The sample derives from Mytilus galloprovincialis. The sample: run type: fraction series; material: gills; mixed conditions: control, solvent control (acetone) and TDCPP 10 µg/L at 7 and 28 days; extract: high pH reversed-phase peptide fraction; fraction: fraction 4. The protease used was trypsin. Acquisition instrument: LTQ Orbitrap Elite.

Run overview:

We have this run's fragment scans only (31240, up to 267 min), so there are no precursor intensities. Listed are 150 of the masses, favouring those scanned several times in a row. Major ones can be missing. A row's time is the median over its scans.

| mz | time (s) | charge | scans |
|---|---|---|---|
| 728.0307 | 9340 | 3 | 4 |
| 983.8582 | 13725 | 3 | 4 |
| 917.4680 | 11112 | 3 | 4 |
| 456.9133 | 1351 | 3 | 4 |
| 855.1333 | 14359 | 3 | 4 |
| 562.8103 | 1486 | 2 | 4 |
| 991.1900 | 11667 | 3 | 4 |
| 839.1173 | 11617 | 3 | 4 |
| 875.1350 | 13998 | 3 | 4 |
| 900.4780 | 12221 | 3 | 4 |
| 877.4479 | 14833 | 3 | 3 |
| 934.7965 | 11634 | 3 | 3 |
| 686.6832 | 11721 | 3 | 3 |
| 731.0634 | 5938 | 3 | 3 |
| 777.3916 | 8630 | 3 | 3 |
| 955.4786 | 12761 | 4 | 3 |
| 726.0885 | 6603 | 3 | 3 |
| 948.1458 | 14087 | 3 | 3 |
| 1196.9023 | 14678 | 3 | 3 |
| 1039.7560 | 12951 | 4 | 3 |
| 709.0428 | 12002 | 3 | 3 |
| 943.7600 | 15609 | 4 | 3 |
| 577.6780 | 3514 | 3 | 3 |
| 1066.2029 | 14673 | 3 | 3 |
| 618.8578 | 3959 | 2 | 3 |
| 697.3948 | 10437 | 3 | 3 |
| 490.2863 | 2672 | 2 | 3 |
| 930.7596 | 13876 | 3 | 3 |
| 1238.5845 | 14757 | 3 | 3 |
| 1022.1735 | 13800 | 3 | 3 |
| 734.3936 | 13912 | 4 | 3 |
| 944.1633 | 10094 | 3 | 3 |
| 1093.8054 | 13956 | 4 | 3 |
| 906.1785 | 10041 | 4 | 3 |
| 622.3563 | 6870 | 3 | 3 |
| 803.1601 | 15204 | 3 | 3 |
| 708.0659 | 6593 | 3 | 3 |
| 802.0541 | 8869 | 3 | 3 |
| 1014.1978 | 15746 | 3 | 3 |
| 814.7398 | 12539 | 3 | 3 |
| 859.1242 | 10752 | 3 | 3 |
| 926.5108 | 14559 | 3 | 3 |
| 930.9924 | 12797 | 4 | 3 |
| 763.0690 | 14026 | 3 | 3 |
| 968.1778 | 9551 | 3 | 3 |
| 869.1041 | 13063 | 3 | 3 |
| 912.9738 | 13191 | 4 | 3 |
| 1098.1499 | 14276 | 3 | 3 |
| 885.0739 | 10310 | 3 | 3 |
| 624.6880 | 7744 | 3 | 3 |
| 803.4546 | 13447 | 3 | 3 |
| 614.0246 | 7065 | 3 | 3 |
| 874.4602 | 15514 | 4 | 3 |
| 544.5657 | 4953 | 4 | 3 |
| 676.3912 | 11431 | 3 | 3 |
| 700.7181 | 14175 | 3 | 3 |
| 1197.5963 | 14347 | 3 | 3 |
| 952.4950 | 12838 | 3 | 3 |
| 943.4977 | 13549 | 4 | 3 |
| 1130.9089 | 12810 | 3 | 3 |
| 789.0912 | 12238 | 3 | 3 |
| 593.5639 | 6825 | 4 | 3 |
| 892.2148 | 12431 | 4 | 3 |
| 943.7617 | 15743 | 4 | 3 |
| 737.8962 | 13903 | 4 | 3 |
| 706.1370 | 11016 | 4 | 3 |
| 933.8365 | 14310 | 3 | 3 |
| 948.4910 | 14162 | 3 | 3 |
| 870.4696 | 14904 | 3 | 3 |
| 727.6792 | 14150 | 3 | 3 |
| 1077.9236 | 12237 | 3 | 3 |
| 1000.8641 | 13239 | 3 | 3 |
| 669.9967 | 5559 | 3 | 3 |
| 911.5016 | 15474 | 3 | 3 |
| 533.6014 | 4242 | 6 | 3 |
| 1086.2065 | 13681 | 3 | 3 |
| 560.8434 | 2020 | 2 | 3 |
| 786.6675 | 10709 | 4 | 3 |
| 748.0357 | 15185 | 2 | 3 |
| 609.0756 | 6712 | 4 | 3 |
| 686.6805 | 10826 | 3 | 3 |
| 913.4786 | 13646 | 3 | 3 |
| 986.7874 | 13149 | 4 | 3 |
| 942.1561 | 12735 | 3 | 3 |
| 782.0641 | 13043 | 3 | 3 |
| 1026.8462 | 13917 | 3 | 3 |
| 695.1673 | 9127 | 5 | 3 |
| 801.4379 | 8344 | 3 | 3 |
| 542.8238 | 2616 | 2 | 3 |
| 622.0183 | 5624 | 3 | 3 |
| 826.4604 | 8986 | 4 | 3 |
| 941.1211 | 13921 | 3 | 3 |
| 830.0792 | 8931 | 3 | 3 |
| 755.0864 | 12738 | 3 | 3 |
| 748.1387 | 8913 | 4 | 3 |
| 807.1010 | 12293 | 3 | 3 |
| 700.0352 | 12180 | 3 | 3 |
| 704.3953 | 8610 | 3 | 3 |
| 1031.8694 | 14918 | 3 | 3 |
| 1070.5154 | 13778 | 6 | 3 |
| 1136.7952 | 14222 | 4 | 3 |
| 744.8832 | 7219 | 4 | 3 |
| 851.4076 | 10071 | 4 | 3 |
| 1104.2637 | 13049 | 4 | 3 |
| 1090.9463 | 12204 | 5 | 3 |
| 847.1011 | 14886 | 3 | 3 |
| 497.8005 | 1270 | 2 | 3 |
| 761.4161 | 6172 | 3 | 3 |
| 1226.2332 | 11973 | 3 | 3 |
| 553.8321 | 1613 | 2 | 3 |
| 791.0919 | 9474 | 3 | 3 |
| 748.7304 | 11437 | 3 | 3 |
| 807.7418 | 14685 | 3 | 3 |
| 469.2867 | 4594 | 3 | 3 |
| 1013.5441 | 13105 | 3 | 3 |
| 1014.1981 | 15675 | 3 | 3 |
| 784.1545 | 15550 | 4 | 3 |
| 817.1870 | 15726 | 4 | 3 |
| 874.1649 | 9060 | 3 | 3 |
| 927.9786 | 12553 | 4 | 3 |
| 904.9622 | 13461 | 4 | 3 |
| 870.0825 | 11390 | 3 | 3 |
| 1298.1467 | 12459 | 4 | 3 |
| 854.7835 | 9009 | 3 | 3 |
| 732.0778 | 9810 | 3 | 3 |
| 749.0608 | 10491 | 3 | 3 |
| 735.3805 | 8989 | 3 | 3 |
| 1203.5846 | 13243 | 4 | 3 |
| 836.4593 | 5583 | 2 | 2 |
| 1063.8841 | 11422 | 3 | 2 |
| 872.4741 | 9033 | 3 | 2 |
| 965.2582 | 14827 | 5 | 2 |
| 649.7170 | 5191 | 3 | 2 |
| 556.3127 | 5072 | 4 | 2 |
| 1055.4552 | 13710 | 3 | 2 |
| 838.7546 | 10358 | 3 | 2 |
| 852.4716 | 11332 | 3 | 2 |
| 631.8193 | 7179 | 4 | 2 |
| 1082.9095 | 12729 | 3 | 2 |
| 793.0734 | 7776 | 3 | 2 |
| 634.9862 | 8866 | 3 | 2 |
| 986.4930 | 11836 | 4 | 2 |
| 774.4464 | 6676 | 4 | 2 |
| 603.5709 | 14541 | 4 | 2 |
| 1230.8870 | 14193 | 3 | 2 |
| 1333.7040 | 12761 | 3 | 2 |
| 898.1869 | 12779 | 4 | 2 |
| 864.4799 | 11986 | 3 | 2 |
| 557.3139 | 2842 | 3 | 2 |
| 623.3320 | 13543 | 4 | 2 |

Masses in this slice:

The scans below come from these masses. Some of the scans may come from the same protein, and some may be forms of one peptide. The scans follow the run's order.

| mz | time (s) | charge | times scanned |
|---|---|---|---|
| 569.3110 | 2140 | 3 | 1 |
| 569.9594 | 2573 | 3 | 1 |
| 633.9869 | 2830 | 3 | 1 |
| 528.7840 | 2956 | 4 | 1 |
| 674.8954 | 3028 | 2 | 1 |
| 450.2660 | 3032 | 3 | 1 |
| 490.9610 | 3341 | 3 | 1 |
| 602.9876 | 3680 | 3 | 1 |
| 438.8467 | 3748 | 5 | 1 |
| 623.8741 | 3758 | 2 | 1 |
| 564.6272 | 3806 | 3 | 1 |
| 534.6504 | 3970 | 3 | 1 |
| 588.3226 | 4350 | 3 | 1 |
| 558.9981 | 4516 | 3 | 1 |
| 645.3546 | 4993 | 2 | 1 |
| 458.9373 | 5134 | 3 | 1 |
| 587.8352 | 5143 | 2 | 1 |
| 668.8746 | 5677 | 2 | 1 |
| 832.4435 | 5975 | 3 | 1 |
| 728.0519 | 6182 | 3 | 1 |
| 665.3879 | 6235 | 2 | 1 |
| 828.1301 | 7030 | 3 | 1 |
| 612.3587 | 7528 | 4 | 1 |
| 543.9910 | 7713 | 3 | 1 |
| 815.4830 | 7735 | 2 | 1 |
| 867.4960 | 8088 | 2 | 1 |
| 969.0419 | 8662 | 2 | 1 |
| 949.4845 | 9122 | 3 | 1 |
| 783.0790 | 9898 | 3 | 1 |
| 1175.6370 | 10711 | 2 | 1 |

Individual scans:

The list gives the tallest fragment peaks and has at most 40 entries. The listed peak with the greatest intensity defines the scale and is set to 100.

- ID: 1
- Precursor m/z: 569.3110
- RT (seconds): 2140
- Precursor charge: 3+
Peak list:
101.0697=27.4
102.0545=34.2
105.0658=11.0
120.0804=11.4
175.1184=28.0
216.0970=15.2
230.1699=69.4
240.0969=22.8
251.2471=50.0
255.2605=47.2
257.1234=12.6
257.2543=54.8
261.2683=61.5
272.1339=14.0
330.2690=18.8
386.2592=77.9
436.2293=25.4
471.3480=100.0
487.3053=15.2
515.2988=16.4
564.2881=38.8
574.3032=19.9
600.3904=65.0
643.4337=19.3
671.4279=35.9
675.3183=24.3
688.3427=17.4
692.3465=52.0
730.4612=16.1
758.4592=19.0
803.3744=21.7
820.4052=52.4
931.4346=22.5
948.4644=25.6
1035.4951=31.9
What it could be:
  LK[TMT6plex]EASQQQQFNR [0.99]
From: Spectrin alpha (MGAL_10B045158, A0A8B6D980)
Explained peaks: 471.3480 [b2] | 230.1699 [tag ion] | 600.3904 [b3] | 820.4052 [y6] | 692.3465 [y5] | 564.2881 [y4] | 671.4279 [b4] | 102.0545 [immonium E] | 1035.4951 [y8] | 175.1184 [y1] | 101.0697 [immonium Q] | 948.4644 [y7] | 436.2293 [y3] | 675.3183 [y5-NH3] | 931.4346 [y7-NH3] | 803.3744 [y6-NH3] | 643.4337 [a4] | 758.4592 [b5] | 730.4612 [a5] | 216.0970 [internal-SQ] | 487.3053 [internal-K[TMT6plex]E] | 272.1339 [y2-NH3] | 257.1234 [internal-QQ] | 120.0804 [immonium F]

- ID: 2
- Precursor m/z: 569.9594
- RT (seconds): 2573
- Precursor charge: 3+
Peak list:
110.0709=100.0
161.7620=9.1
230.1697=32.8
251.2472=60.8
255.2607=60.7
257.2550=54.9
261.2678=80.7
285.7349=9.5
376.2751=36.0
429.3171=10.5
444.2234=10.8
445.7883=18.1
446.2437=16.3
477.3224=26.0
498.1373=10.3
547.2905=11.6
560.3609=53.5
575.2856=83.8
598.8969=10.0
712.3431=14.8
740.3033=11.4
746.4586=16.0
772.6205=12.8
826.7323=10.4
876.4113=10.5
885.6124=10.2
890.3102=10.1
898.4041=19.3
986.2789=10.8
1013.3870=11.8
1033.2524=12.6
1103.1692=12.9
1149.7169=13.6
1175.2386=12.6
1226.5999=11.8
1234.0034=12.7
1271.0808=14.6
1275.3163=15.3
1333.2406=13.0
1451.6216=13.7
What it could be:
  [TMT6plex]-DTEHADSVM[Oxidation]TK[TMT6plex] [0.99]
From: Spectrin alpha (MGAL_10B045158, A0A8B6D980)
Explained peaks: 110.0709 [immonium H] | 575.2856 [b3] | 560.3609 [y3-CH4SO] | 376.2751 [y1] | 230.1697 [tag ion] | 477.3224 [y2] | 898.4041 [b6] | 446.2437 [b2] | 746.4586 [y5-CH4SO] | 712.3431 [b4] | 547.2905 [a3]

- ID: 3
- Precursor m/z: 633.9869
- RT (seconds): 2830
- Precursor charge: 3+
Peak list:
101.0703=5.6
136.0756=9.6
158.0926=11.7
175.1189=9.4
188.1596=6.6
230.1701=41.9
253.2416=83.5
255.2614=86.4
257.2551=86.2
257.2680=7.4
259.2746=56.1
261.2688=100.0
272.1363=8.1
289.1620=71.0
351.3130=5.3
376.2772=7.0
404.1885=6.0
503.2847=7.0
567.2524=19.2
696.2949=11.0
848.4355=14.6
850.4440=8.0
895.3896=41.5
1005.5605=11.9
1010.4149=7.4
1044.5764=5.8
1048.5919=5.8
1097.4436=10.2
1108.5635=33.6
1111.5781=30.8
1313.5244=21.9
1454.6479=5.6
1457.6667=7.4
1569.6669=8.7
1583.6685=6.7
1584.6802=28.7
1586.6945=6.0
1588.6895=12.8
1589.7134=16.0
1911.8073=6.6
What it could be:
  [TMT6plex]-K[TMT6plex]SESDAQEYDGGR [0.99]
From: protein disulfide-isomerase (MGAL_10B043772, A0A8B6FXU3)
Explained peaks: 289.1620 [y3] | 230.1701 [tag ion] | 895.3896 [y8] | 1313.5244 [y12] | 567.2524 [y5] | 1005.5605 [b5] | 158.0926 [y1-NH3] | 696.2949 [y6] | 1097.4436 [y10] | 136.0756 [immonium Y] | 175.1189 [y1] | 272.1363 [y3-NH3] | 1010.4149 [y9] | 503.2847 [b5^2] | 404.1885 [y4] | 101.0703 [immonium Q]

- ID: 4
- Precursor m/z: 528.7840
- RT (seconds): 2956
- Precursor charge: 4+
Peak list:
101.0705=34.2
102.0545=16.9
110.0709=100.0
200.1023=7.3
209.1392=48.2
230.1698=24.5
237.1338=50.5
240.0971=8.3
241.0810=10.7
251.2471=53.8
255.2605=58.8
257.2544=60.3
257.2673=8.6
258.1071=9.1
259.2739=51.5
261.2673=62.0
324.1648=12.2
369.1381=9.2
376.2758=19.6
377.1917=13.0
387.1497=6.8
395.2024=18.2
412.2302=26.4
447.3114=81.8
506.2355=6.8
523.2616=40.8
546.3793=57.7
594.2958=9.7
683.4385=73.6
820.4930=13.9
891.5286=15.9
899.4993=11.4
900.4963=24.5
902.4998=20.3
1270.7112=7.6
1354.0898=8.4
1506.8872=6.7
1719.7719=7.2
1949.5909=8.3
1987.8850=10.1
What it could be:
  HVSAQAQEEQLAHHVAK[TMT6plex] [0.99]
From: UDP-N-acetylglucosamine diphosphorylase (MGAL_10B049153, A0A8B6DNN5)
Explained peaks: 110.0709 [immonium H] | 447.3114 [y2] | 683.4385 [y4] | 546.3793 [y3] | 237.1338 [b2] | 209.1392 [a2] | 523.2616 [b5] | 101.0705 [immonium Q] | 230.1698 [tag ion] | 376.2758 [y1] | 395.2024 [b4] | 102.0545 [immonium E] | 891.5286 [y6] | 820.4930 [y5] | 377.1917 [b4-H2O] | 324.1648 [b3] | 594.2958 [b6] | 369.1381 [internal-QEE-H2O] | 258.1071 [internal-QE] | 240.0971 [internal-QE-H2O] | 200.1023 [internal-AQ] | 387.1497 [internal-QEE] | 506.2355 [b5-NH3]

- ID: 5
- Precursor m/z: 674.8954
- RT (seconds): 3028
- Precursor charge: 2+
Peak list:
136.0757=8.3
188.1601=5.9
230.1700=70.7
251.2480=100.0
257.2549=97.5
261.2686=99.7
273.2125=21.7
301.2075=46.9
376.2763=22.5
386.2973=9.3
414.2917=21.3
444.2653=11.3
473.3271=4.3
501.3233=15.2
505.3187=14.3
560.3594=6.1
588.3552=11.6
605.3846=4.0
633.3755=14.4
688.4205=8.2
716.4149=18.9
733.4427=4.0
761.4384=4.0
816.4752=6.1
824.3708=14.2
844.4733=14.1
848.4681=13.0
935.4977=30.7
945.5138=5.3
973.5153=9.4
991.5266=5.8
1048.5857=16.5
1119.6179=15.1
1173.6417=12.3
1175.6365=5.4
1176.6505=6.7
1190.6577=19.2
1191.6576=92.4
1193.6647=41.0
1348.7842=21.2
What it could be:
  [TMT6plex]-AISSQQEK[TMT6plex] [0.99]
From: Spectrin alpha (MGAL_10B045158, A0A8B6D980)
Explained peaks: 230.1700 [tag ion] | 301.2075 [b1] | 935.4977 [y6] | 376.2763 [y1] | 273.2125 [a1] | 414.2917 [b2] | 1348.7842 [precursor] | 716.4149 [b5] | 1048.5857 [y7] | 501.3233 [b3] | 633.3755 [y3] | 505.3187 [y2] | 844.4733 [b6] | 848.4681 [y5] | 588.3552 [b4] | 973.5153 [b7] | 386.2973 [a2] | 688.4205 [a5] | 560.3594 [a4] | 816.4752 [a6] | 473.3271 [a3] | 761.4384 [y4]

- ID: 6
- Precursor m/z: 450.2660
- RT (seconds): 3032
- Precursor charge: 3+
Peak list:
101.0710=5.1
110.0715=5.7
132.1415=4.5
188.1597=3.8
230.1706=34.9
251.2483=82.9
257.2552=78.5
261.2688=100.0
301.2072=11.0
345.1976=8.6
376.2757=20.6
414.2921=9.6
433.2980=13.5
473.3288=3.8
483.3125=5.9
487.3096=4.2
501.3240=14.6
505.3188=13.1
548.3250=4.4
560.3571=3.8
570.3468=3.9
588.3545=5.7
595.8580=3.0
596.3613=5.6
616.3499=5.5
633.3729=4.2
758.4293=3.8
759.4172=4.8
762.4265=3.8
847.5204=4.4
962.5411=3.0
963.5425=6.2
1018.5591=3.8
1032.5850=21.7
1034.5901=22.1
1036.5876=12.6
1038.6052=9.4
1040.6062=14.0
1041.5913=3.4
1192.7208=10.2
The same neutral mass as scan 5, at another charge and at about the same time. Recurring here: that scan's b1, b2, b3, b4, y1, y2 and y3.
What it could be:
  [TMT6plex]-AISSQQEK[TMT6plex] [0.99]
From: Spectrin alpha (MGAL_10B045158, A0A8B6D980)
Explained peaks: 230.1706 [tag ion] | 376.2757 [y1] | 501.3240 [b3] | 505.3188 [y2] | 301.2072 [b1] | 414.2921 [b2] | 483.3125 [b3-H2O] | 588.3545 [b4] | 616.3499 [y3-NH3] | 101.0710 [immonium Q] | 487.3096 [y2-H2O] | 633.3729 [y3] | 570.3468 [b4-H2O] | 560.3571 [a4] | 473.3288 [a3]

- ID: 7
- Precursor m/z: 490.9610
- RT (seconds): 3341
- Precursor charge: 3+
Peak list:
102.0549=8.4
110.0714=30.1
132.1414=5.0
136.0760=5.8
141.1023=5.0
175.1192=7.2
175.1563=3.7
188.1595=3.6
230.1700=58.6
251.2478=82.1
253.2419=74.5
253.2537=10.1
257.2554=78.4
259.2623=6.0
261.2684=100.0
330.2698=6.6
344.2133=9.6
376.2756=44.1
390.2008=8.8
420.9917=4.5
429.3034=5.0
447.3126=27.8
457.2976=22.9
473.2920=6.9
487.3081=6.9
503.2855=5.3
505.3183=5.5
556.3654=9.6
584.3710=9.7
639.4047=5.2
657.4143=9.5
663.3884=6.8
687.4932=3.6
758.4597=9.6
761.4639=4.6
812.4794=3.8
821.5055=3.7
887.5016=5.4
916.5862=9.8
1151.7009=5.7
What it could be:
  [TMT6plex]-NLVTTEHAK[TMT6plex] [0.99]
From: NAD-dependent deacetylase sirtuin 2 (MGAL_10B079629, A0A8B6DKI7)
Explained peaks: 230.1700 [tag ion] | 376.2756 [y1] | 110.0714 [immonium H] | 447.3126 [y2] | 457.2976 [b2] | 584.3710 [y3] | 556.3654 [b3] | 758.4597 [b5] | 344.2133 [b1] | 657.4143 [b4] | 102.0549 [immonium E] | 887.5016 [b6] | 639.4047 [b4-H2O] | 429.3034 [a2]

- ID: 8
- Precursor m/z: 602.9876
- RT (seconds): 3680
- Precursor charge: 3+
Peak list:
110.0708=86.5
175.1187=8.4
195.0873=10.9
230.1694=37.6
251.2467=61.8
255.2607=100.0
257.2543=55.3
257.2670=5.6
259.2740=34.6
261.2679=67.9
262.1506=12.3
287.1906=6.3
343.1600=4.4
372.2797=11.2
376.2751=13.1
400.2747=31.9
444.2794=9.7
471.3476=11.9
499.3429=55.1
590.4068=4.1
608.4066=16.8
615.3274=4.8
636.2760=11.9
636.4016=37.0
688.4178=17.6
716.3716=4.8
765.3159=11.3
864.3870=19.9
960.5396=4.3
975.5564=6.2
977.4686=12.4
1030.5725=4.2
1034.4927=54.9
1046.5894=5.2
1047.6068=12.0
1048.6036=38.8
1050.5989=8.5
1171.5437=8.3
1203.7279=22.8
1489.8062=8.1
What it could be:
  [TMT6plex]-GLVHHGIVENMESR [0.99]
From: UDP-N-acetylglucosamine diphosphorylase (MGAL_10B049153, A0A8B6DNN5)
Explained peaks: 110.0708 [immonium H] | 499.3429 [b3] | 1034.4927 [y9] | 230.1694 [tag ion] | 636.4016 [b4] | 400.2747 [b2] | 864.3870 [y7] | 608.4066 [a4] | 977.4686 [y8] | 262.1506 [y2] | 471.3476 [a3] | 636.2760 [y5] | 765.3159 [y6] | 372.2797 [a2] | 195.0873 [internal-HG] | 175.1187 [y1] | 1171.5437 [y10] | 287.1906 [b1] | 343.1600 [internal-VEN]

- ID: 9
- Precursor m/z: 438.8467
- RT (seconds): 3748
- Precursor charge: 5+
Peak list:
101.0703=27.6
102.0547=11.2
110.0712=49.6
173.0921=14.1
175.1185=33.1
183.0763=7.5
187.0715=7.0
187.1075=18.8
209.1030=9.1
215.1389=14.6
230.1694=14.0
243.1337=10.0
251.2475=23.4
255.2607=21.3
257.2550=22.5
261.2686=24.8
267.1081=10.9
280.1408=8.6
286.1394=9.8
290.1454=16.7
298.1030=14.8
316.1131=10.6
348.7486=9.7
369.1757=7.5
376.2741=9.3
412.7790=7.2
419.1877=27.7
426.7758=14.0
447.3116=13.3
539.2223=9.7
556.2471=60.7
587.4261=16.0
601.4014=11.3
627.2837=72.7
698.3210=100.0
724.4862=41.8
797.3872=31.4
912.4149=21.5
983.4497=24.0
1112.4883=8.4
What it could be:
  [TMT6plex]-K[TMT6plex]HQLLEADVAAHEDR [0.99]
From: Spectrin alpha (MGAL_10B045158, A0A8B6D980)
Explained peaks: 698.3210 [y6] | 627.2837 [y5] | 556.2471 [y4] | 110.0712 [immonium H] | 724.4862 [b2] | 175.1185 [y1] | 797.3872 [y7] | 419.1877 [y3] | 101.0703 [immonium Q] | 983.4497 [y9] | 912.4149 [y8] | 290.1454 [y2] | 587.4261 [b1] | 298.1030 [internal-EAD-H2O] | 215.1389 [internal-LE-CO] | 426.7758 [b3^2] | 230.1694 [tag ion] | 102.0547 [immonium E] | 267.1081 [internal-HE] | 316.1131 [internal-EAD] | 243.1337 [internal-LE] | 286.1394 [internal-ADV] | 539.2223 [y4-NH3] | 209.1030 [internal-AH] | 280.1408 [internal-AAH] | 1112.4883 [y10] | 187.0715 [internal-AD]

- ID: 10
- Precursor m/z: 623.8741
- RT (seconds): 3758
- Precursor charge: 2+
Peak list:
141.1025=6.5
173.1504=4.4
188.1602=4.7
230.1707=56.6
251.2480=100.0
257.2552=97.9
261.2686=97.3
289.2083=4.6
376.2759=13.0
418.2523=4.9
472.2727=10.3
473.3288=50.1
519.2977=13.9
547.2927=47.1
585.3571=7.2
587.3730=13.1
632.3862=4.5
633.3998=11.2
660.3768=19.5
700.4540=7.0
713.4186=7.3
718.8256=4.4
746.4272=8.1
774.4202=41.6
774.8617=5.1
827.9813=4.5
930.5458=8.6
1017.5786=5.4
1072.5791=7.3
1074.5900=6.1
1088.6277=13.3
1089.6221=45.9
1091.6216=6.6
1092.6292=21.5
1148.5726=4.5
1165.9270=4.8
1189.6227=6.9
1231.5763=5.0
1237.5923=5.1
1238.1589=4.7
What it could be:
  [TMT6plex]-STEINPK[TMT6plex] [0.99]
From: Suppressor of G2 allele of SKP1 (MGAL_10B030824, A0A8B6CGZ7)
Explained peaks: 230.1707 [tag ion] | 473.3288 [y2] | 547.2927 [b3] | 774.4202 [b5] | 660.3768 [b4] | 519.2977 [a3] | 587.3730 [y3] | 376.2759 [y1] | 930.5458 [y6] | 746.4272 [a5] | 700.4540 [y4] | 418.2523 [b2] | 289.2083 [a1] | 632.3862 [a4]

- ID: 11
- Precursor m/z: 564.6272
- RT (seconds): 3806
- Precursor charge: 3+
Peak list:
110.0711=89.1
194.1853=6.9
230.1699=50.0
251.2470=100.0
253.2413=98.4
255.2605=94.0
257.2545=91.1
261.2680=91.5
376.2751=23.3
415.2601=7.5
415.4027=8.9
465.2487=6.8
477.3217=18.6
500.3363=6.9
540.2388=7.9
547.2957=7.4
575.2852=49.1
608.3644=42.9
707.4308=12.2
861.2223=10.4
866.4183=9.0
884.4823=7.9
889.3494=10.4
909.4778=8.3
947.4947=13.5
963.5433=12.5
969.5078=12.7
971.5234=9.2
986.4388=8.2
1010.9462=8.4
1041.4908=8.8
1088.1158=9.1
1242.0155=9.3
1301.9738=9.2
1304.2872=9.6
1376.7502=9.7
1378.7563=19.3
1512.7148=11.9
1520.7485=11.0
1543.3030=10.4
Relative to scan 2, the neutral mass is about 16.00 Da lighter. Recurring here: that scan's b3, y1 and y2.
What it could be:
  [TMT6plex]-DTEHADSVMTK[TMT6plex] [0.99]
From: Spectrin alpha (MGAL_10B045158, A0A8B6D980)
Explained peaks: 110.0711 [immonium H] | 230.1699 [tag ion] | 575.2852 [b3] | 608.3644 [y3] | 376.2751 [y1] | 477.3217 [y2] | 707.4308 [y4] | 547.2957 [a3]

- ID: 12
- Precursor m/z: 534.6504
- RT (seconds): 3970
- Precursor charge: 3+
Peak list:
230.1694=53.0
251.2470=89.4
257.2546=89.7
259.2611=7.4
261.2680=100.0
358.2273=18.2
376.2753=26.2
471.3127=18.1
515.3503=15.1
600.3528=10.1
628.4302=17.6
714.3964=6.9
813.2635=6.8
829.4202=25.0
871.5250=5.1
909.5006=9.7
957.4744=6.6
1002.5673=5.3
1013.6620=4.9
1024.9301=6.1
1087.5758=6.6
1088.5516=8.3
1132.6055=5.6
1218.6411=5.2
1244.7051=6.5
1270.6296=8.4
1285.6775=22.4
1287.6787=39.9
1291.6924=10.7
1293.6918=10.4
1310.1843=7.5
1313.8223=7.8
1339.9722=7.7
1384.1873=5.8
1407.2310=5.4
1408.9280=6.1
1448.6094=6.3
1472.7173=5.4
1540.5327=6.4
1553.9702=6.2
What it could be:
  [TMT6plex]-QLENDQLRK[TMT6plex] [0.99]
From: Spectrin alpha (MGAL_10B045158, A0A8B6D980)
Explained peaks: 230.1694 [tag ion] | 376.2753 [y1] | 829.4202 [b5] | 358.2273 [b1] | 471.3127 [b2] | 628.4302 [y3-NH3] | 515.3503 [y2-NH3] | 600.3528 [b3] | 714.3964 [b4] | 957.4744 [b6] | 1244.7051 [y8] | 871.5250 [y5-NH3]

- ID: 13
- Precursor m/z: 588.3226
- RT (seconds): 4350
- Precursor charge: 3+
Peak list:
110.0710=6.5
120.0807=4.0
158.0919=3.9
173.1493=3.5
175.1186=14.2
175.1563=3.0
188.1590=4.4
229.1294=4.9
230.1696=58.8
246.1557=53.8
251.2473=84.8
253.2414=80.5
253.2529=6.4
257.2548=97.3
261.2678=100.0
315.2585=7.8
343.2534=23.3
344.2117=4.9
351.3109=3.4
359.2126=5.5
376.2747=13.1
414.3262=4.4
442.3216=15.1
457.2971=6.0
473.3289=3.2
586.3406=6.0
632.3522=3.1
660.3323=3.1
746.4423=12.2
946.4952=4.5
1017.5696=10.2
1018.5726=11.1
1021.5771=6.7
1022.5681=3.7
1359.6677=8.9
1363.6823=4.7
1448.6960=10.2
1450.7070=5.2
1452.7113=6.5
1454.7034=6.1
What it could be:
  [TMT6plex]-NLEC[Carbamidomethyl]K[TMT6plex]GEIDAR [0.90]
From: Spectrin alpha (MGAL_10B045158, A0A8B6D980)
Explained peaks: 230.1696 [tag ion] | 246.1557 [y2] | 175.1186 [y1] | 586.3406 [b3] | 457.2971 [b2] | 344.2117 [b1] | 229.1294 [y2-NH3] | 158.0919 [y1-NH3] | 660.3323 [y6]

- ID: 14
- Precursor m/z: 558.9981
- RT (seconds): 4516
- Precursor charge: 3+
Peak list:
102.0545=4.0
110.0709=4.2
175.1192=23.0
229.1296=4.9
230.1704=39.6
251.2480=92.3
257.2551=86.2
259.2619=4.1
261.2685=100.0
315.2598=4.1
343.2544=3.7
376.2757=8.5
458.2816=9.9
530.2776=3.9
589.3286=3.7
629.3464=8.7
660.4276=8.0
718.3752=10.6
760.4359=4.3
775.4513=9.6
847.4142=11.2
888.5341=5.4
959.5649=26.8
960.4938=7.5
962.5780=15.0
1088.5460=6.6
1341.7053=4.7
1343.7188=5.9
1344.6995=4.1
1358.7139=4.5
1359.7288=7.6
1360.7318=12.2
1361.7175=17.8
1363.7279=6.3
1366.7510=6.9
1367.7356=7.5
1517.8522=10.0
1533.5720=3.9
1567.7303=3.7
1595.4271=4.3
What it could be:
  [TMT6plex]-K[TMT6plex]QLEEETLAR [0.90]
From: Lamin B (MGAL_10B030651, A0A8B6EC67)
Explained peaks: 230.1704 [tag ion] | 175.1192 [y1] | 847.4142 [y7] | 718.3752 [y6] | 960.4938 [y8] | 1088.5460 [y9] | 229.1296 [y2-NH3] | 102.0545 [immonium E] | 589.3286 [y5]

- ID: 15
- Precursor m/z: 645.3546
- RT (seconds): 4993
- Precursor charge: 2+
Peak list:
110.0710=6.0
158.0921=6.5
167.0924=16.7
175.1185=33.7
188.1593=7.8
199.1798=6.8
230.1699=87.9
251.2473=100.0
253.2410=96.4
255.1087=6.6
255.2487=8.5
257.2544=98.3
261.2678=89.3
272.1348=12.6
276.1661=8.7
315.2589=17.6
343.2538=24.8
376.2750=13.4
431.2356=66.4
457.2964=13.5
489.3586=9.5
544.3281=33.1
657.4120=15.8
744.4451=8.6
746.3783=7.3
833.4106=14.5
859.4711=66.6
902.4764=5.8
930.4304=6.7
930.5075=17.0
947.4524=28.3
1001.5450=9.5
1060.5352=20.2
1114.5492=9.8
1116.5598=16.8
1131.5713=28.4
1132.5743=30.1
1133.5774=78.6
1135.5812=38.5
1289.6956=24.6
What it could be:
  [TMT6plex]-LNSLSDAANR [0.99]
From: Spectrin alpha (MGAL_10B045158, A0A8B6D980)
Explained peaks: 230.1699 [tag ion] | 859.4711 [b6] | 431.2356 [y4] | 175.1185 [y1] | 544.3281 [b3] | 947.4524 [y9] | 343.2538 [b1] | 1289.6956 [precursor] | 315.2589 [a1] | 930.5075 [b7] | 657.4120 [b4] | 833.4106 [y8] | 457.2964 [b2] | 272.1348 [y2-NH3] | 1001.5450 [b8] | 744.4451 [b5] | 746.3783 [y7] | 930.4304 [y9-NH3] | 158.0921 [y1-NH3]

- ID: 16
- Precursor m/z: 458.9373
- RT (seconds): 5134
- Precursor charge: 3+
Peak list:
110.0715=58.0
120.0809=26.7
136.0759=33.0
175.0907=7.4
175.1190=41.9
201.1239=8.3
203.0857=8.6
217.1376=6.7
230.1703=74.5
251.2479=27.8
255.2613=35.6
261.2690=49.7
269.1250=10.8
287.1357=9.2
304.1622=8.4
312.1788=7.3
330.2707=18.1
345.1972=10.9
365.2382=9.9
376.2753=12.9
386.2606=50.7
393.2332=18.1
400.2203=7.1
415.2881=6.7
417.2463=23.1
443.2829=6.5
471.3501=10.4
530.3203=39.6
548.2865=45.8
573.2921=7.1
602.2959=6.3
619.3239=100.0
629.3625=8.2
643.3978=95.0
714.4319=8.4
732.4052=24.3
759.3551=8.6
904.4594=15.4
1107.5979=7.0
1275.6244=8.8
What it could be:
  IK[TMT6plex]GDIAMLER [0.99]
From: Lamin B (MGAL_10B030651, A0A8B6EC67)
Explained peaks: 619.3239 [y5] | 643.3978 [b4] | 230.1703 [tag ion] | 548.2865 [y4] | 175.1190 [y1] | 732.4052 [y6] | 417.2463 [y3] | 904.4594 [y8] | 471.3501 [b2] | 287.1357 [y2-NH3] | 203.0857 [internal-AM] | 304.1622 [y2] | 175.0907 [internal-AM-CO] | 400.2203 [y3-NH3] | 415.2881 [internal-K[TMT6plex]G] | 602.2959 [y5-NH3]

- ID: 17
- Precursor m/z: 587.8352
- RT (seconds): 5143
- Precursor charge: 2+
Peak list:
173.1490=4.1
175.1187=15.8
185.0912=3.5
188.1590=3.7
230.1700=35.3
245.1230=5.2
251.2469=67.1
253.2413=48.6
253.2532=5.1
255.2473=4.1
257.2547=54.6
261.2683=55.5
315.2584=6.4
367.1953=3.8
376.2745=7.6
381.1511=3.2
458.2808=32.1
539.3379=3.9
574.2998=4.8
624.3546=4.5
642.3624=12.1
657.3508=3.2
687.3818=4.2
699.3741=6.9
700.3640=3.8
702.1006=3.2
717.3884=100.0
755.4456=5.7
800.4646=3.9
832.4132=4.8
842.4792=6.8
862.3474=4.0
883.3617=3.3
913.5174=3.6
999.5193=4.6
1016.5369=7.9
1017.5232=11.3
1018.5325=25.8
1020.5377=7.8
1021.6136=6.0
What it could be:
  [TMT6plex]-LDPSLSASR [0.99]
From: Spectrin alpha (MGAL_10B045158, A0A8B6D980)
Explained peaks: 717.3884 [y7] | 230.1700 [tag ion] | 458.2808 [b2] | 175.1187 [y1] | 642.3624 [b4] | 699.3741 [y7-H2O] | 842.4792 [b6] | 315.2584 [a1] | 755.4456 [b5] | 245.1230 [y2-NH3] | 832.4132 [y8] | 624.3546 [b4-H2O] | 700.3640 [y7-NH3] | 913.5174 [b7]

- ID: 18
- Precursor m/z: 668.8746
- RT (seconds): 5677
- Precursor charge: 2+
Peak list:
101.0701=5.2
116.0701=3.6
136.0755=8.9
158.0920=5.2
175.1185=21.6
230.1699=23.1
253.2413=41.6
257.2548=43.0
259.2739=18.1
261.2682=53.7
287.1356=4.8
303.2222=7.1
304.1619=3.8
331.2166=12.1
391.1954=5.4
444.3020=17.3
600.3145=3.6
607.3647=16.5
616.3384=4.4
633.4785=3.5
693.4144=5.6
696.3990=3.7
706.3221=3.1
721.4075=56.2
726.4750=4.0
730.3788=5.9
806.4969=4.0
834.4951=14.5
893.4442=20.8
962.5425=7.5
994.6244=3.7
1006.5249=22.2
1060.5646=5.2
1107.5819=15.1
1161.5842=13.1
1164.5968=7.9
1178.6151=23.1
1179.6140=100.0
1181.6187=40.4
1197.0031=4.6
What it could be:
  [TMT6plex]-TLYNLQAER [0.99]
From: UDP-N-acetylglucosamine diphosphorylase (MGAL_10B049153, A0A8B6DNN5)
Explained peaks: 721.4075 [b4] | 230.1699 [tag ion] | 1006.5249 [y8] | 175.1185 [y1] | 893.4442 [y7] | 444.3020 [b2] | 607.3647 [b3] | 834.4951 [b5] | 331.2166 [b1] | 136.0755 [immonium Y] | 962.5425 [b6] | 303.2222 [a1] | 730.3788 [y6] | 693.4144 [a4] | 391.1954 [internal-LYN] | 158.0920 [y1-NH3] | 101.0701 [immonium Q] | 287.1356 [y2-NH3] | 616.3384 [y5] | 806.4969 [a5] | 304.1619 [y2]

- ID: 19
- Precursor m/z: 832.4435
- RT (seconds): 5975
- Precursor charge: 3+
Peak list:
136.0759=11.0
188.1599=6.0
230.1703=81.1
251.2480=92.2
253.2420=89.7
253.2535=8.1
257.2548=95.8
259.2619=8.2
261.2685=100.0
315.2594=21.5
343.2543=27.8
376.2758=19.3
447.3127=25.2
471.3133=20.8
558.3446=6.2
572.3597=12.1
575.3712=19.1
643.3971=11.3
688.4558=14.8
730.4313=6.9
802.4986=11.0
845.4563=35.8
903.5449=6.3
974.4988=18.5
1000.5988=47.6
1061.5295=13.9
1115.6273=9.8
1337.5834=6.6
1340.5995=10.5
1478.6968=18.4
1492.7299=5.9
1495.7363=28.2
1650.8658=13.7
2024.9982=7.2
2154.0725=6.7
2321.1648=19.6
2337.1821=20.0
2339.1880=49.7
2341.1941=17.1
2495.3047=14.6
What it could be:
  [TMT6plex]-LQTASDESYRDPTNLQAK[TMT6plex] [0.99]
From: Spectrin alpha (MGAL_10B045158, A0A8B6D980)
Explained peaks: 230.1703 [tag ion] | 1000.5988 [y7] | 845.4563 [b6] | 343.2543 [b1] | 447.3127 [y2] | 315.2594 [a1] | 471.3133 [b2] | 376.2758 [y1] | 575.3712 [y3] | 974.4988 [b7] | 1478.6968 [b11-NH3] | 688.4558 [y4] | 2495.3047 [precursor] | 1061.5295 [b8] | 1650.8658 [y12] | 572.3597 [b3] | 643.3971 [b4] | 136.0759 [immonium Y] | 802.4986 [y5] | 1115.6273 [y8] | 2024.9982 [y16] | 730.4313 [b5] | 903.5449 [y6] | 558.3446 [y3-NH3]

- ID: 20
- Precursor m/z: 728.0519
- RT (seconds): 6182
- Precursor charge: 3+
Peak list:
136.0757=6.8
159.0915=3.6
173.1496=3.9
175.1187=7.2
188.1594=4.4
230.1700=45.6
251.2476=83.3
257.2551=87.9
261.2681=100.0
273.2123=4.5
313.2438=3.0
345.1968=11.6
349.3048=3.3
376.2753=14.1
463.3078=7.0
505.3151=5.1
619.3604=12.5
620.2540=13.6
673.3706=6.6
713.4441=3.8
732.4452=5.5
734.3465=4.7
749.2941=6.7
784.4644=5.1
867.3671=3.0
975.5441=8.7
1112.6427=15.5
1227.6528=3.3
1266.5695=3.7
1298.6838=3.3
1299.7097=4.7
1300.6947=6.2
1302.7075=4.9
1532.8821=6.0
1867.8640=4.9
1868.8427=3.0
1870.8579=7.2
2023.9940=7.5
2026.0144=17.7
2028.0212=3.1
What it could be:
  [TMT6plex]-DC[Carbamidomethyl]DETK[TMT6plex]GWINEK[TMT6plex] [0.90]
From: Spectrin alpha (MGAL_10B045158, A0A8B6D980)
Explained peaks: 230.1700 [tag ion] | 376.2753 [y1] | 620.2540 [b3] | 619.3604 [y3] | 345.1968 [b1] | 975.5441 [y6] | 749.2941 [b4] | 732.4452 [y4] | 505.3151 [y2] | 159.0915 [immonium W]

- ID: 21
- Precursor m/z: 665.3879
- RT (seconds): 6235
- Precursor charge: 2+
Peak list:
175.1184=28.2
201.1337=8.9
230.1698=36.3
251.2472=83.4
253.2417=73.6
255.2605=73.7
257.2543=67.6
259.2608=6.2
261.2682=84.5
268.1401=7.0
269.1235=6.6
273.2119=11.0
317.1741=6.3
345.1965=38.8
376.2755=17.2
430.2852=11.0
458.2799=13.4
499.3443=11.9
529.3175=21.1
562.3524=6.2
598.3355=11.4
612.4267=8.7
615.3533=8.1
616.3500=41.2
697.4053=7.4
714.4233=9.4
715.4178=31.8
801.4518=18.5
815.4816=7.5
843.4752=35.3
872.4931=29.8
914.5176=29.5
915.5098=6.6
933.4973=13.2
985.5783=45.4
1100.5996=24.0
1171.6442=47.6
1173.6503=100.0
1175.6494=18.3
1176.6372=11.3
What it could be:
  [TMT6plex]-DLASVQALQR [0.99]
From: Spectrin alpha (MGAL_10B045158, A0A8B6D980)
Explained peaks: 985.5783 [y9] | 616.3500 [b4] | 345.1965 [b1] | 230.1698 [tag ion] | 843.4752 [b6] | 715.4178 [b5] | 872.4931 [y8] | 914.5176 [b7] | 175.1184 [y1] | 529.3175 [b3] | 801.4518 [y7] | 458.2799 [b2] | 598.3355 [b4-H2O] | 430.2852 [a2] | 714.4233 [y6] | 615.3533 [y5] | 815.4816 [a6] | 697.4053 [b5-H2O]

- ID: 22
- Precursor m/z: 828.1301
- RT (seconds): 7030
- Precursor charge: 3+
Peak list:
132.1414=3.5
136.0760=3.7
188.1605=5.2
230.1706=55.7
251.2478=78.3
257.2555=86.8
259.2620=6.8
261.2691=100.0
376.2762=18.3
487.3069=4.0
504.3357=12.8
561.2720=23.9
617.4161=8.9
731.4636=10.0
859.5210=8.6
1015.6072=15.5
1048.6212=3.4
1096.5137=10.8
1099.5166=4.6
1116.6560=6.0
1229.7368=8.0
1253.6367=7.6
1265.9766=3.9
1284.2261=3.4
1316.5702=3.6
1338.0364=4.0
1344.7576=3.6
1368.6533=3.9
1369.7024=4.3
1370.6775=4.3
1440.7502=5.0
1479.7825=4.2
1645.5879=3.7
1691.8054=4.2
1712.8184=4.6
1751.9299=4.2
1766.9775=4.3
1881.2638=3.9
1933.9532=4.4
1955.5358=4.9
What it could be:
  [TMT6plex]-SEDYGK[TMT6plex]DLTGVQNLQK[TMT6plex] [0.99]
From: Spectrin alpha (MGAL_10B045158, A0A8B6D980)
Explained peaks: 230.1706 [tag ion] | 561.2720 [b3] | 376.2762 [y1] | 1015.6072 [y7] | 504.3357 [y2] | 731.4636 [y4] | 617.4161 [y3] | 859.5210 [y5] | 1229.7368 [y9] | 1253.6367 [b7] | 1116.6560 [y8] | 1751.9299 [b12] | 487.3069 [y2-NH3] | 136.0760 [immonium Y] | 1344.7576 [y10]

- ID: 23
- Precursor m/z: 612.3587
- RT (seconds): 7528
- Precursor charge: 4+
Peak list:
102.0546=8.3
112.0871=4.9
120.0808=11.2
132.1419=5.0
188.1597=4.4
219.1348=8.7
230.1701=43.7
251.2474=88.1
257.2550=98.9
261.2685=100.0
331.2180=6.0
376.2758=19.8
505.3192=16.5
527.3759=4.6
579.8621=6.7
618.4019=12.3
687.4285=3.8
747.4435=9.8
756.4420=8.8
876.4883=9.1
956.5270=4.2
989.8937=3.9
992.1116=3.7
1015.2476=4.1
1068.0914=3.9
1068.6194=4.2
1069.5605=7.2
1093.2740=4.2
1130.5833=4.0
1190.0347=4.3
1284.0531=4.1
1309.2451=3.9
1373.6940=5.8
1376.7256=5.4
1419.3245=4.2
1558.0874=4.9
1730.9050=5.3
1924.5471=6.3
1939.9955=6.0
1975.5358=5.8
What it could be:
  [TMT6plex]-TK[TMT6plex]LDELANAREELEK[TMT6plex] [0.90]
From: Spectrin alpha (MGAL_10B045158, A0A8B6D980)
Explained peaks: 230.1701 [tag ion] | 376.2758 [y1] | 505.3192 [y2] | 618.4019 [y3] | 747.4435 [y4] | 876.4883 [y5] | 102.0546 [immonium E] | 579.8621 [b6^2] | 331.2180 [b1] | 112.0871 [immonium R-NH3]

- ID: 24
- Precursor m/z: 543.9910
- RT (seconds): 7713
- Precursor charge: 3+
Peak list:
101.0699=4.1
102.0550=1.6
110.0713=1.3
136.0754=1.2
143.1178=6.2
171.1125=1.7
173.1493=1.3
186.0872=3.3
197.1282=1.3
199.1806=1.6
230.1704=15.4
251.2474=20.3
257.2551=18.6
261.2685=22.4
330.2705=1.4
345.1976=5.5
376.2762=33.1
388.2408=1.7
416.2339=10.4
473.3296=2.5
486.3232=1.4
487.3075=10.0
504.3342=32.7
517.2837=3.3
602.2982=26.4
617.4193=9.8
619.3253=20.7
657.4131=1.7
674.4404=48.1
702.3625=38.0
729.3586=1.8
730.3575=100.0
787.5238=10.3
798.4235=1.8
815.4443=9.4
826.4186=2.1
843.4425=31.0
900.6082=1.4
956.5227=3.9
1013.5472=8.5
What it could be:
  [TMT6plex]-DAEGQLLGLQK[TMT6plex] [0.99]
From: Lamin B (MGAL_10B030651, A0A8B6EC67)
Explained peaks: 730.3575 [b5] | 674.4404 [y4] | 702.3625 [a5] | 376.2762 [y1] | 504.3342 [y2] | 843.4425 [b6] | 602.2982 [b4] | 230.1704 [tag ion] | 416.2339 [b2] | 787.5238 [y5] | 487.3075 [y2-NH3] | 617.4193 [y3] | 815.4443 [a6] | 1013.5472 [b8] | 143.1178 [internal-LG-CO] | 345.1976 [b1] | 101.0699 [immonium Q] | 956.5227 [b7] | 517.2837 [a3] | 186.0872 [internal-GQ] | 826.4186 [b6-NH3] | 171.1125 [internal-LG] | 388.2408 [a2] | 657.4131 [y4-NH3] | 102.0550 [immonium E] | 486.3232 [y2-H2O] | 900.6082 [y6]

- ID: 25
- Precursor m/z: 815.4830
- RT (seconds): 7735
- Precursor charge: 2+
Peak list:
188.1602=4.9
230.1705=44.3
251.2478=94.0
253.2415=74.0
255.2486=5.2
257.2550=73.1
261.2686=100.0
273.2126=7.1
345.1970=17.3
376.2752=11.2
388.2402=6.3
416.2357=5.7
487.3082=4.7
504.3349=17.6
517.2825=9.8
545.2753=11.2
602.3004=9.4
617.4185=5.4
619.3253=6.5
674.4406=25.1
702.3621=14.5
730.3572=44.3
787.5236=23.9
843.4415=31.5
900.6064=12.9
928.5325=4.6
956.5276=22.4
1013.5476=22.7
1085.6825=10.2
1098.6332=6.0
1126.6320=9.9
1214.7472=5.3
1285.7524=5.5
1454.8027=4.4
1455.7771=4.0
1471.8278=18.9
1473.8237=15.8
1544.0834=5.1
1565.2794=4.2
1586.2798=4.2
The same neutral mass as scan 24, in a different charge state and at about the same time. Recurring here: that scan's b7, b8, y1, y2, y3, y4, y5 and y6.
What it could be:
  [TMT6plex]-DAEGQLLGLQK[TMT6plex] [0.99]
From: Lamin B (MGAL_10B030651, A0A8B6EC67)
Explained peaks: 730.3572 [b5] | 230.1705 [tag ion] | 843.4415 [b6] | 674.4406 [y4] | 787.5236 [y5] | 1013.5476 [b8] | 956.5276 [b7] | 504.3349 [y2] | 345.1970 [b1] | 702.3621 [a5] | 900.6064 [y6] | 376.2752 [y1] | 545.2753 [b3] | 1085.6825 [y8] | 1126.6320 [b9] | 517.2825 [a3] | 602.3004 [b4] | 388.2402 [a2] | 1098.6332 [a9] | 416.2357 [b2] | 617.4185 [y3] | 487.3082 [y2-NH3] | 928.5325 [a7]

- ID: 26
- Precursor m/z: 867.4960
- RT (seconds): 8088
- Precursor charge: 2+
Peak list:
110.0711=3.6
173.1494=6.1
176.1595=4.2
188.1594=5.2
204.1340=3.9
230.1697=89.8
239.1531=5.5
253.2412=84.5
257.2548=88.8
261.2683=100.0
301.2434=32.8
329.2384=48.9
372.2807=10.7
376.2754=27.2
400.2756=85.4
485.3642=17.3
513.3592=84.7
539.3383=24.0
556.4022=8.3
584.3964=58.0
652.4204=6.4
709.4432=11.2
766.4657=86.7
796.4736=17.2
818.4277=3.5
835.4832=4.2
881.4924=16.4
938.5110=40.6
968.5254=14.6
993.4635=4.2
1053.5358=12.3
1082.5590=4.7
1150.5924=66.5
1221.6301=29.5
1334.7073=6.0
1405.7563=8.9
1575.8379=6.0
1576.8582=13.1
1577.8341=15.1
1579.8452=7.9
What it could be:
  [TMT6plex]-VALAPDGN[Deamidated]GGLYK[TMT6plex] [0.99]
From: UDP-N-acetylglucosamine diphosphorylase (MGAL_10B049153, A0A8B6DNN5)
Explained peaks: 230.1697 [tag ion] | 766.4657 [y5] | 400.2756 [b2] | 513.3592 [b3] | 1150.5924 [y9] | 584.3964 [b4] | 329.2384 [b1] | 938.5110 [y7] | 301.2434 [a1] | 1221.6301 [y10] | 376.2754 [y1] | 539.3383 [y2] | 485.3642 [a3] | 796.4736 [b6] | 881.4924 [y6] | 968.5254 [b8] | 1053.5358 [y8] | 709.4432 [y4] | 372.2807 [a2] | 1405.7563 [y12] | 556.4022 [a4] | 652.4204 [y3] | 1334.7073 [y11] | 1082.5590 [b10] | 835.4832 [b7-H2O]

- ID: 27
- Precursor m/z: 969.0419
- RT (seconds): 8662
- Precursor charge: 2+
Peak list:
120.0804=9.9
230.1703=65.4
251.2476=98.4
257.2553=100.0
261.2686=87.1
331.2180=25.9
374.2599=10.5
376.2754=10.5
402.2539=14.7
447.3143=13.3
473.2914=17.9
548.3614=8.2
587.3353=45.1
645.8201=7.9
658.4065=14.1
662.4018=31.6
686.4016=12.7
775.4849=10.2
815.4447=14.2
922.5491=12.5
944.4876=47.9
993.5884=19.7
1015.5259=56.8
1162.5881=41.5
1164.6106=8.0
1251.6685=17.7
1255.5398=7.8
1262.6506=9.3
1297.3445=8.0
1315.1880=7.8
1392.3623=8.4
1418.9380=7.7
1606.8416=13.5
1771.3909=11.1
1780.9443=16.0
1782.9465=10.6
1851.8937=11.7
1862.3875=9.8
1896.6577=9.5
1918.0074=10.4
What it could be:
  [TMT6plex]-TAANVEEAFINTAK[TMT6plex] [0.99]
From: Beta-galactosidase (MGAL_10B090828, A0A8B6G6H2)
Explained peaks: 230.1703 [tag ion] | 1015.5259 [b8] | 944.4876 [b7] | 587.3353 [b4] | 1162.5881 [b9] | 662.4018 [y4] | 331.2180 [b1] | 993.5884 [y7] | 473.2914 [b3] | 1251.6685 [y9] | 402.2539 [b2] | 815.4447 [b6] | 658.4065 [a5] | 1606.8416 [y13] | 447.3143 [y2] | 686.4016 [b5] | 922.5491 [y6] | 374.2599 [a2] | 376.2754 [y1] | 775.4849 [y5] | 120.0804 [immonium F] | 548.3614 [y3]

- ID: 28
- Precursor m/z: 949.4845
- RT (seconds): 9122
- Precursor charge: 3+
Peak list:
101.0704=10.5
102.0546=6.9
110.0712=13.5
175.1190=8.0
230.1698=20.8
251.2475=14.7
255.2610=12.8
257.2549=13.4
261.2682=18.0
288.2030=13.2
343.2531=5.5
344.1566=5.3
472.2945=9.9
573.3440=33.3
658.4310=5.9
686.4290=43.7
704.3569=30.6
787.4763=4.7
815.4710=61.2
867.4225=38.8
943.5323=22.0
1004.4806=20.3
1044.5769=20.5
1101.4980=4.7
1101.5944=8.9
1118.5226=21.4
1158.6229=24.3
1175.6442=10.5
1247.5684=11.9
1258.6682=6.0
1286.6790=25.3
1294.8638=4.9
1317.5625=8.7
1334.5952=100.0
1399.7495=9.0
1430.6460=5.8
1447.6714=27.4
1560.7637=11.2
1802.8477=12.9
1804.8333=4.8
What it could be:
  [TMT6plex]-IETIEQTGGQLISENHYASEEIR [0.99]
From: Spectrin alpha (MGAL_10B045158, A0A8B6D980)
Explained peaks: 1334.5952 [y11] | 815.4710 [b5] | 686.4290 [b4] | 867.4225 [y7] | 573.3440 [b3] | 704.3569 [y6] | 1447.6714 [y12] | 1286.6790 [b10] | 1158.6229 [b9] | 943.5323 [b6] | 1118.5226 [y9] | 230.1698 [tag ion] | 1044.5769 [b7] | 1004.4806 [y8] | 110.0712 [immonium H] | 288.2030 [y2] | 1247.5684 [y10] | 1560.7637 [y13] | 101.0704 [immonium Q] | 472.2945 [b2] | 1101.5944 [b8] | 1317.5625 [y11-NH3] | 175.1190 [y1] | 102.0546 [immonium E] | 658.4310 [a4] | 1430.6460 [y12-NH3] | 343.2531 [b1] | 344.1566 [internal-QTGG] | 787.4763 [a5] | 1101.4980 [y9-NH3]

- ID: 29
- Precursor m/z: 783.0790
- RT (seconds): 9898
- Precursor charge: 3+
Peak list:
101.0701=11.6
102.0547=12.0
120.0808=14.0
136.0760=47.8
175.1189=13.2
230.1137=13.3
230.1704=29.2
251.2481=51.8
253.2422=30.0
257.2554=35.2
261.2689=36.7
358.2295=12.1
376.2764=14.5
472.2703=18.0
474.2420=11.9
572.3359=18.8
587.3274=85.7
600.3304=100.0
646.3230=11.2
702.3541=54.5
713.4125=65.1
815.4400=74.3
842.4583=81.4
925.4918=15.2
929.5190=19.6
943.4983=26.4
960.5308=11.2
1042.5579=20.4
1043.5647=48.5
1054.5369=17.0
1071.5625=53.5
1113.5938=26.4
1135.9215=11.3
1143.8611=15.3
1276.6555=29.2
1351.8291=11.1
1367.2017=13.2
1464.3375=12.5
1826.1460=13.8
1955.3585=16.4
What it could be:
  [TMT6plex]-QNQIETQYANLLDLGNQR [0.99]
From: Spectrin alpha (MGAL_10B045158, A0A8B6D980)
Explained peaks: 600.3304 [b3] | 587.3274 [y5] | 842.4583 [b5] | 815.4400 [y7] | 713.4125 [b4] | 702.3541 [y6] | 1071.5625 [b7] | 1043.5647 [a7] | 136.0760 [immonium Y] | 1276.6555 [y11] | 230.1704 [tag ion] | 943.4983 [b6] | 1113.5938 [y10] | 1042.5579 [y9] | 572.3359 [a3] | 472.2703 [b2] | 1054.5369 [b7-NH3] | 925.4918 [b6-H2O] | 230.1137 [internal-TQ] | 175.1189 [y1] | 358.2295 [b1] | 102.0547 [immonium E] | 474.2420 [y4] | 101.0701 [immonium Q]

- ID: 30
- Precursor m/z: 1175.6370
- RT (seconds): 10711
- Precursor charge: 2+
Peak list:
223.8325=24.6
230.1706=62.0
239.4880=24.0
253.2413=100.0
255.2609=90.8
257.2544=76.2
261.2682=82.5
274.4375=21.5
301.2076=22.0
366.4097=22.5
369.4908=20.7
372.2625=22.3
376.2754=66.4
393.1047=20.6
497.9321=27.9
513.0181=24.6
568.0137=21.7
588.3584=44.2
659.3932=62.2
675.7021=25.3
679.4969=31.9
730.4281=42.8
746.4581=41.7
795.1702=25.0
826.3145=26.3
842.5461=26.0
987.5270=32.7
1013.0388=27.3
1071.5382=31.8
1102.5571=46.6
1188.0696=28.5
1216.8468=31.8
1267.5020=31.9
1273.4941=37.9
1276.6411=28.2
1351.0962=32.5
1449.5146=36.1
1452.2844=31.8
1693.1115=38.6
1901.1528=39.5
What it could be:
  [TMT6plex]-ASLSAAQEDFNQLAALDK[TMT6plex] [0.90]
From: Spectrin alpha (MGAL_10B045158, A0A8B6D980)
Explained peaks: 376.2754 [y1] | 659.3932 [b5] | 230.1706 [tag ion] | 1102.5571 [b9] | 588.3584 [b4] | 730.4281 [b6] | 746.4581 [y5] | 987.5270 [b8] | 301.2076 [b1]

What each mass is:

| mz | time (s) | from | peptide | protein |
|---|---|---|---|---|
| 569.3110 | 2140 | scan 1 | LK[TMT6plex]EASQQQQFNR | Spectrin alpha (A0A8B6D980) |
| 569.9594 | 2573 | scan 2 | [TMT6plex]-DTEHADSVM[Oxidation]TK[TMT6plex] | Spectrin alpha (A0A8B6D980) |
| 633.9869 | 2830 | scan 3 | [TMT6plex]-K[TMT6plex]SESDAQEYDGGR | protein disulfide-isomerase (A0A8B6FXU3) |
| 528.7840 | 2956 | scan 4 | HVSAQAQEEQLAHHVAK[TMT6plex] | UDP-N-acetylglucosamine diphosphorylase (A0A8B6DNN5) |
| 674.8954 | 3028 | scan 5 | [TMT6plex]-AISSQQEK[TMT6plex] | Spectrin alpha (A0A8B6D980) |
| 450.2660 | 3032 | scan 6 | [TMT6plex]-AISSQQEK[TMT6plex] | Spectrin alpha (A0A8B6D980) |
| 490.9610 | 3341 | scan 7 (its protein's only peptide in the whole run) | [TMT6plex]-NLVTTEHAK[TMT6plex] | NAD-dependent deacetylase sirtuin 2 (A0A8B6DKI7) (rests on one peptide) |
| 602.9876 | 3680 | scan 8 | [TMT6plex]-GLVHHGIVENMESR | UDP-N-acetylglucosamine diphosphorylase (A0A8B6DNN5) |
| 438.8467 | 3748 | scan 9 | [TMT6plex]-K[TMT6plex]HQLLEADVAAHEDR | Spectrin alpha (A0A8B6D980) |
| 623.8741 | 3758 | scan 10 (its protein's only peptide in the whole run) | [TMT6plex]-STEINPK[TMT6plex] | Suppressor of G2 allele of SKP1 (A0A8B6CGZ7) (rests on one peptide) |
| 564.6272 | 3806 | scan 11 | [TMT6plex]-DTEHADSVMTK[TMT6plex] | Spectrin alpha (A0A8B6D980) |
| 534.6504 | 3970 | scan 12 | [TMT6plex]-QLENDQLRK[TMT6plex] | Spectrin alpha (A0A8B6D980) |
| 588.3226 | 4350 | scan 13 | [TMT6plex]-NLEC[Carbamidomethyl]K[TMT6plex]GEIDAR | Spectrin alpha (A0A8B6D980) |
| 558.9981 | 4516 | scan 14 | [TMT6plex]-K[TMT6plex]QLEEETLAR | Lamin B (A0A8B6EC67) |
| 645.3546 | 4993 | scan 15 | [TMT6plex]-LNSLSDAANR | Spectrin alpha (A0A8B6D980) |
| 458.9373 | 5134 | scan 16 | IK[TMT6plex]GDIAMLER | Lamin B (A0A8B6EC67) |
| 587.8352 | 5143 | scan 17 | [TMT6plex]-LDPSLSASR | Spectrin alpha (A0A8B6D980) |
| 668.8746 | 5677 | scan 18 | [TMT6plex]-TLYNLQAER | UDP-N-acetylglucosamine diphosphorylase (A0A8B6DNN5) |
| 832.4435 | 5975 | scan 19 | [TMT6plex]-LQTASDESYRDPTNLQAK[TMT6plex] | Spectrin alpha (A0A8B6D980) |
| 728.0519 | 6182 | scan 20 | [TMT6plex]-DC[Carbamidomethyl]DETK[TMT6plex]GWINEK[TMT6plex] | Spectrin alpha (A0A8B6D980) |
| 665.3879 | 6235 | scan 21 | [TMT6plex]-DLASVQALQR | Spectrin alpha (A0A8B6D980) |
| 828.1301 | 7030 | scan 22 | [TMT6plex]-SEDYGK[TMT6plex]DLTGVQNLQK[TMT6plex] | Spectrin alpha (A0A8B6D980) |
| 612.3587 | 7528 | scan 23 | [TMT6plex]-TK[TMT6plex]LDELANAREELEK[TMT6plex] | Spectrin alpha (A0A8B6D980) |
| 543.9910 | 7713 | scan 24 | [TMT6plex]-DAEGQLLGLQK[TMT6plex] | Lamin B (A0A8B6EC67) |
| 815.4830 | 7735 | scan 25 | [TMT6plex]-DAEGQLLGLQK[TMT6plex] | Lamin B (A0A8B6EC67) |
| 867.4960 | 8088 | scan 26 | [TMT6plex]-VALAPDGN[Deamidated]GGLYK[TMT6plex] | UDP-N-acetylglucosamine diphosphorylase (A0A8B6DNN5) |
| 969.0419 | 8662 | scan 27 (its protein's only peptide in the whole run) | [TMT6plex]-TAANVEEAFINTAK[TMT6plex] | Beta-galactosidase (A0A8B6G6H2) (rests on one peptide) |
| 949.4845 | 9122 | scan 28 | [TMT6plex]-IETIEQTGGQLISENHYASEEIR | Spectrin alpha (A0A8B6D980) |
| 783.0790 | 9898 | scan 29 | [TMT6plex]-QNQIETQYANLLDLGNQR | Spectrin alpha (A0A8B6D980) |
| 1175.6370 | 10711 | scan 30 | [TMT6plex]-ASLSAAQEDFNQLAALDK[TMT6plex] | Spectrin alpha (A0A8B6D980) |

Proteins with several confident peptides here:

- Scans 1, 2, 5, 6, 9, 11, 12, 13, 15, 17, 19, 20, 21, 22, 23, 28, 29 and 30: 16 peptides of Spectrin alpha (MGAL_10B045158, A0A8B6D980). These scans cover residues 67-84, 289-298, 406-416, 478-488, 584-595, 631-653, 677-688, 706-721, 1027-1035, 1048-1065, 1365-1379, 1438-1445, 1644-1658, 1903-1912, 2083-2100 and 2145-2153 of its 2411 residues.
- Scans 4, 8, 18 and 26: 4 peptides of UDP-N-acetylglucosamine diphosphorylase (MGAL_10B049153, A0A8B6DNN5). These scans cover residues 133-141, 215-241 and 349-365 of its 519 residues.
- Scans 14, 16, 24 and 25: 3 peptides of Lamin B (MGAL_10B030651, A0A8B6EC67). These scans cover residues 148-158, 184-193 and 200-209 of its 806 residues.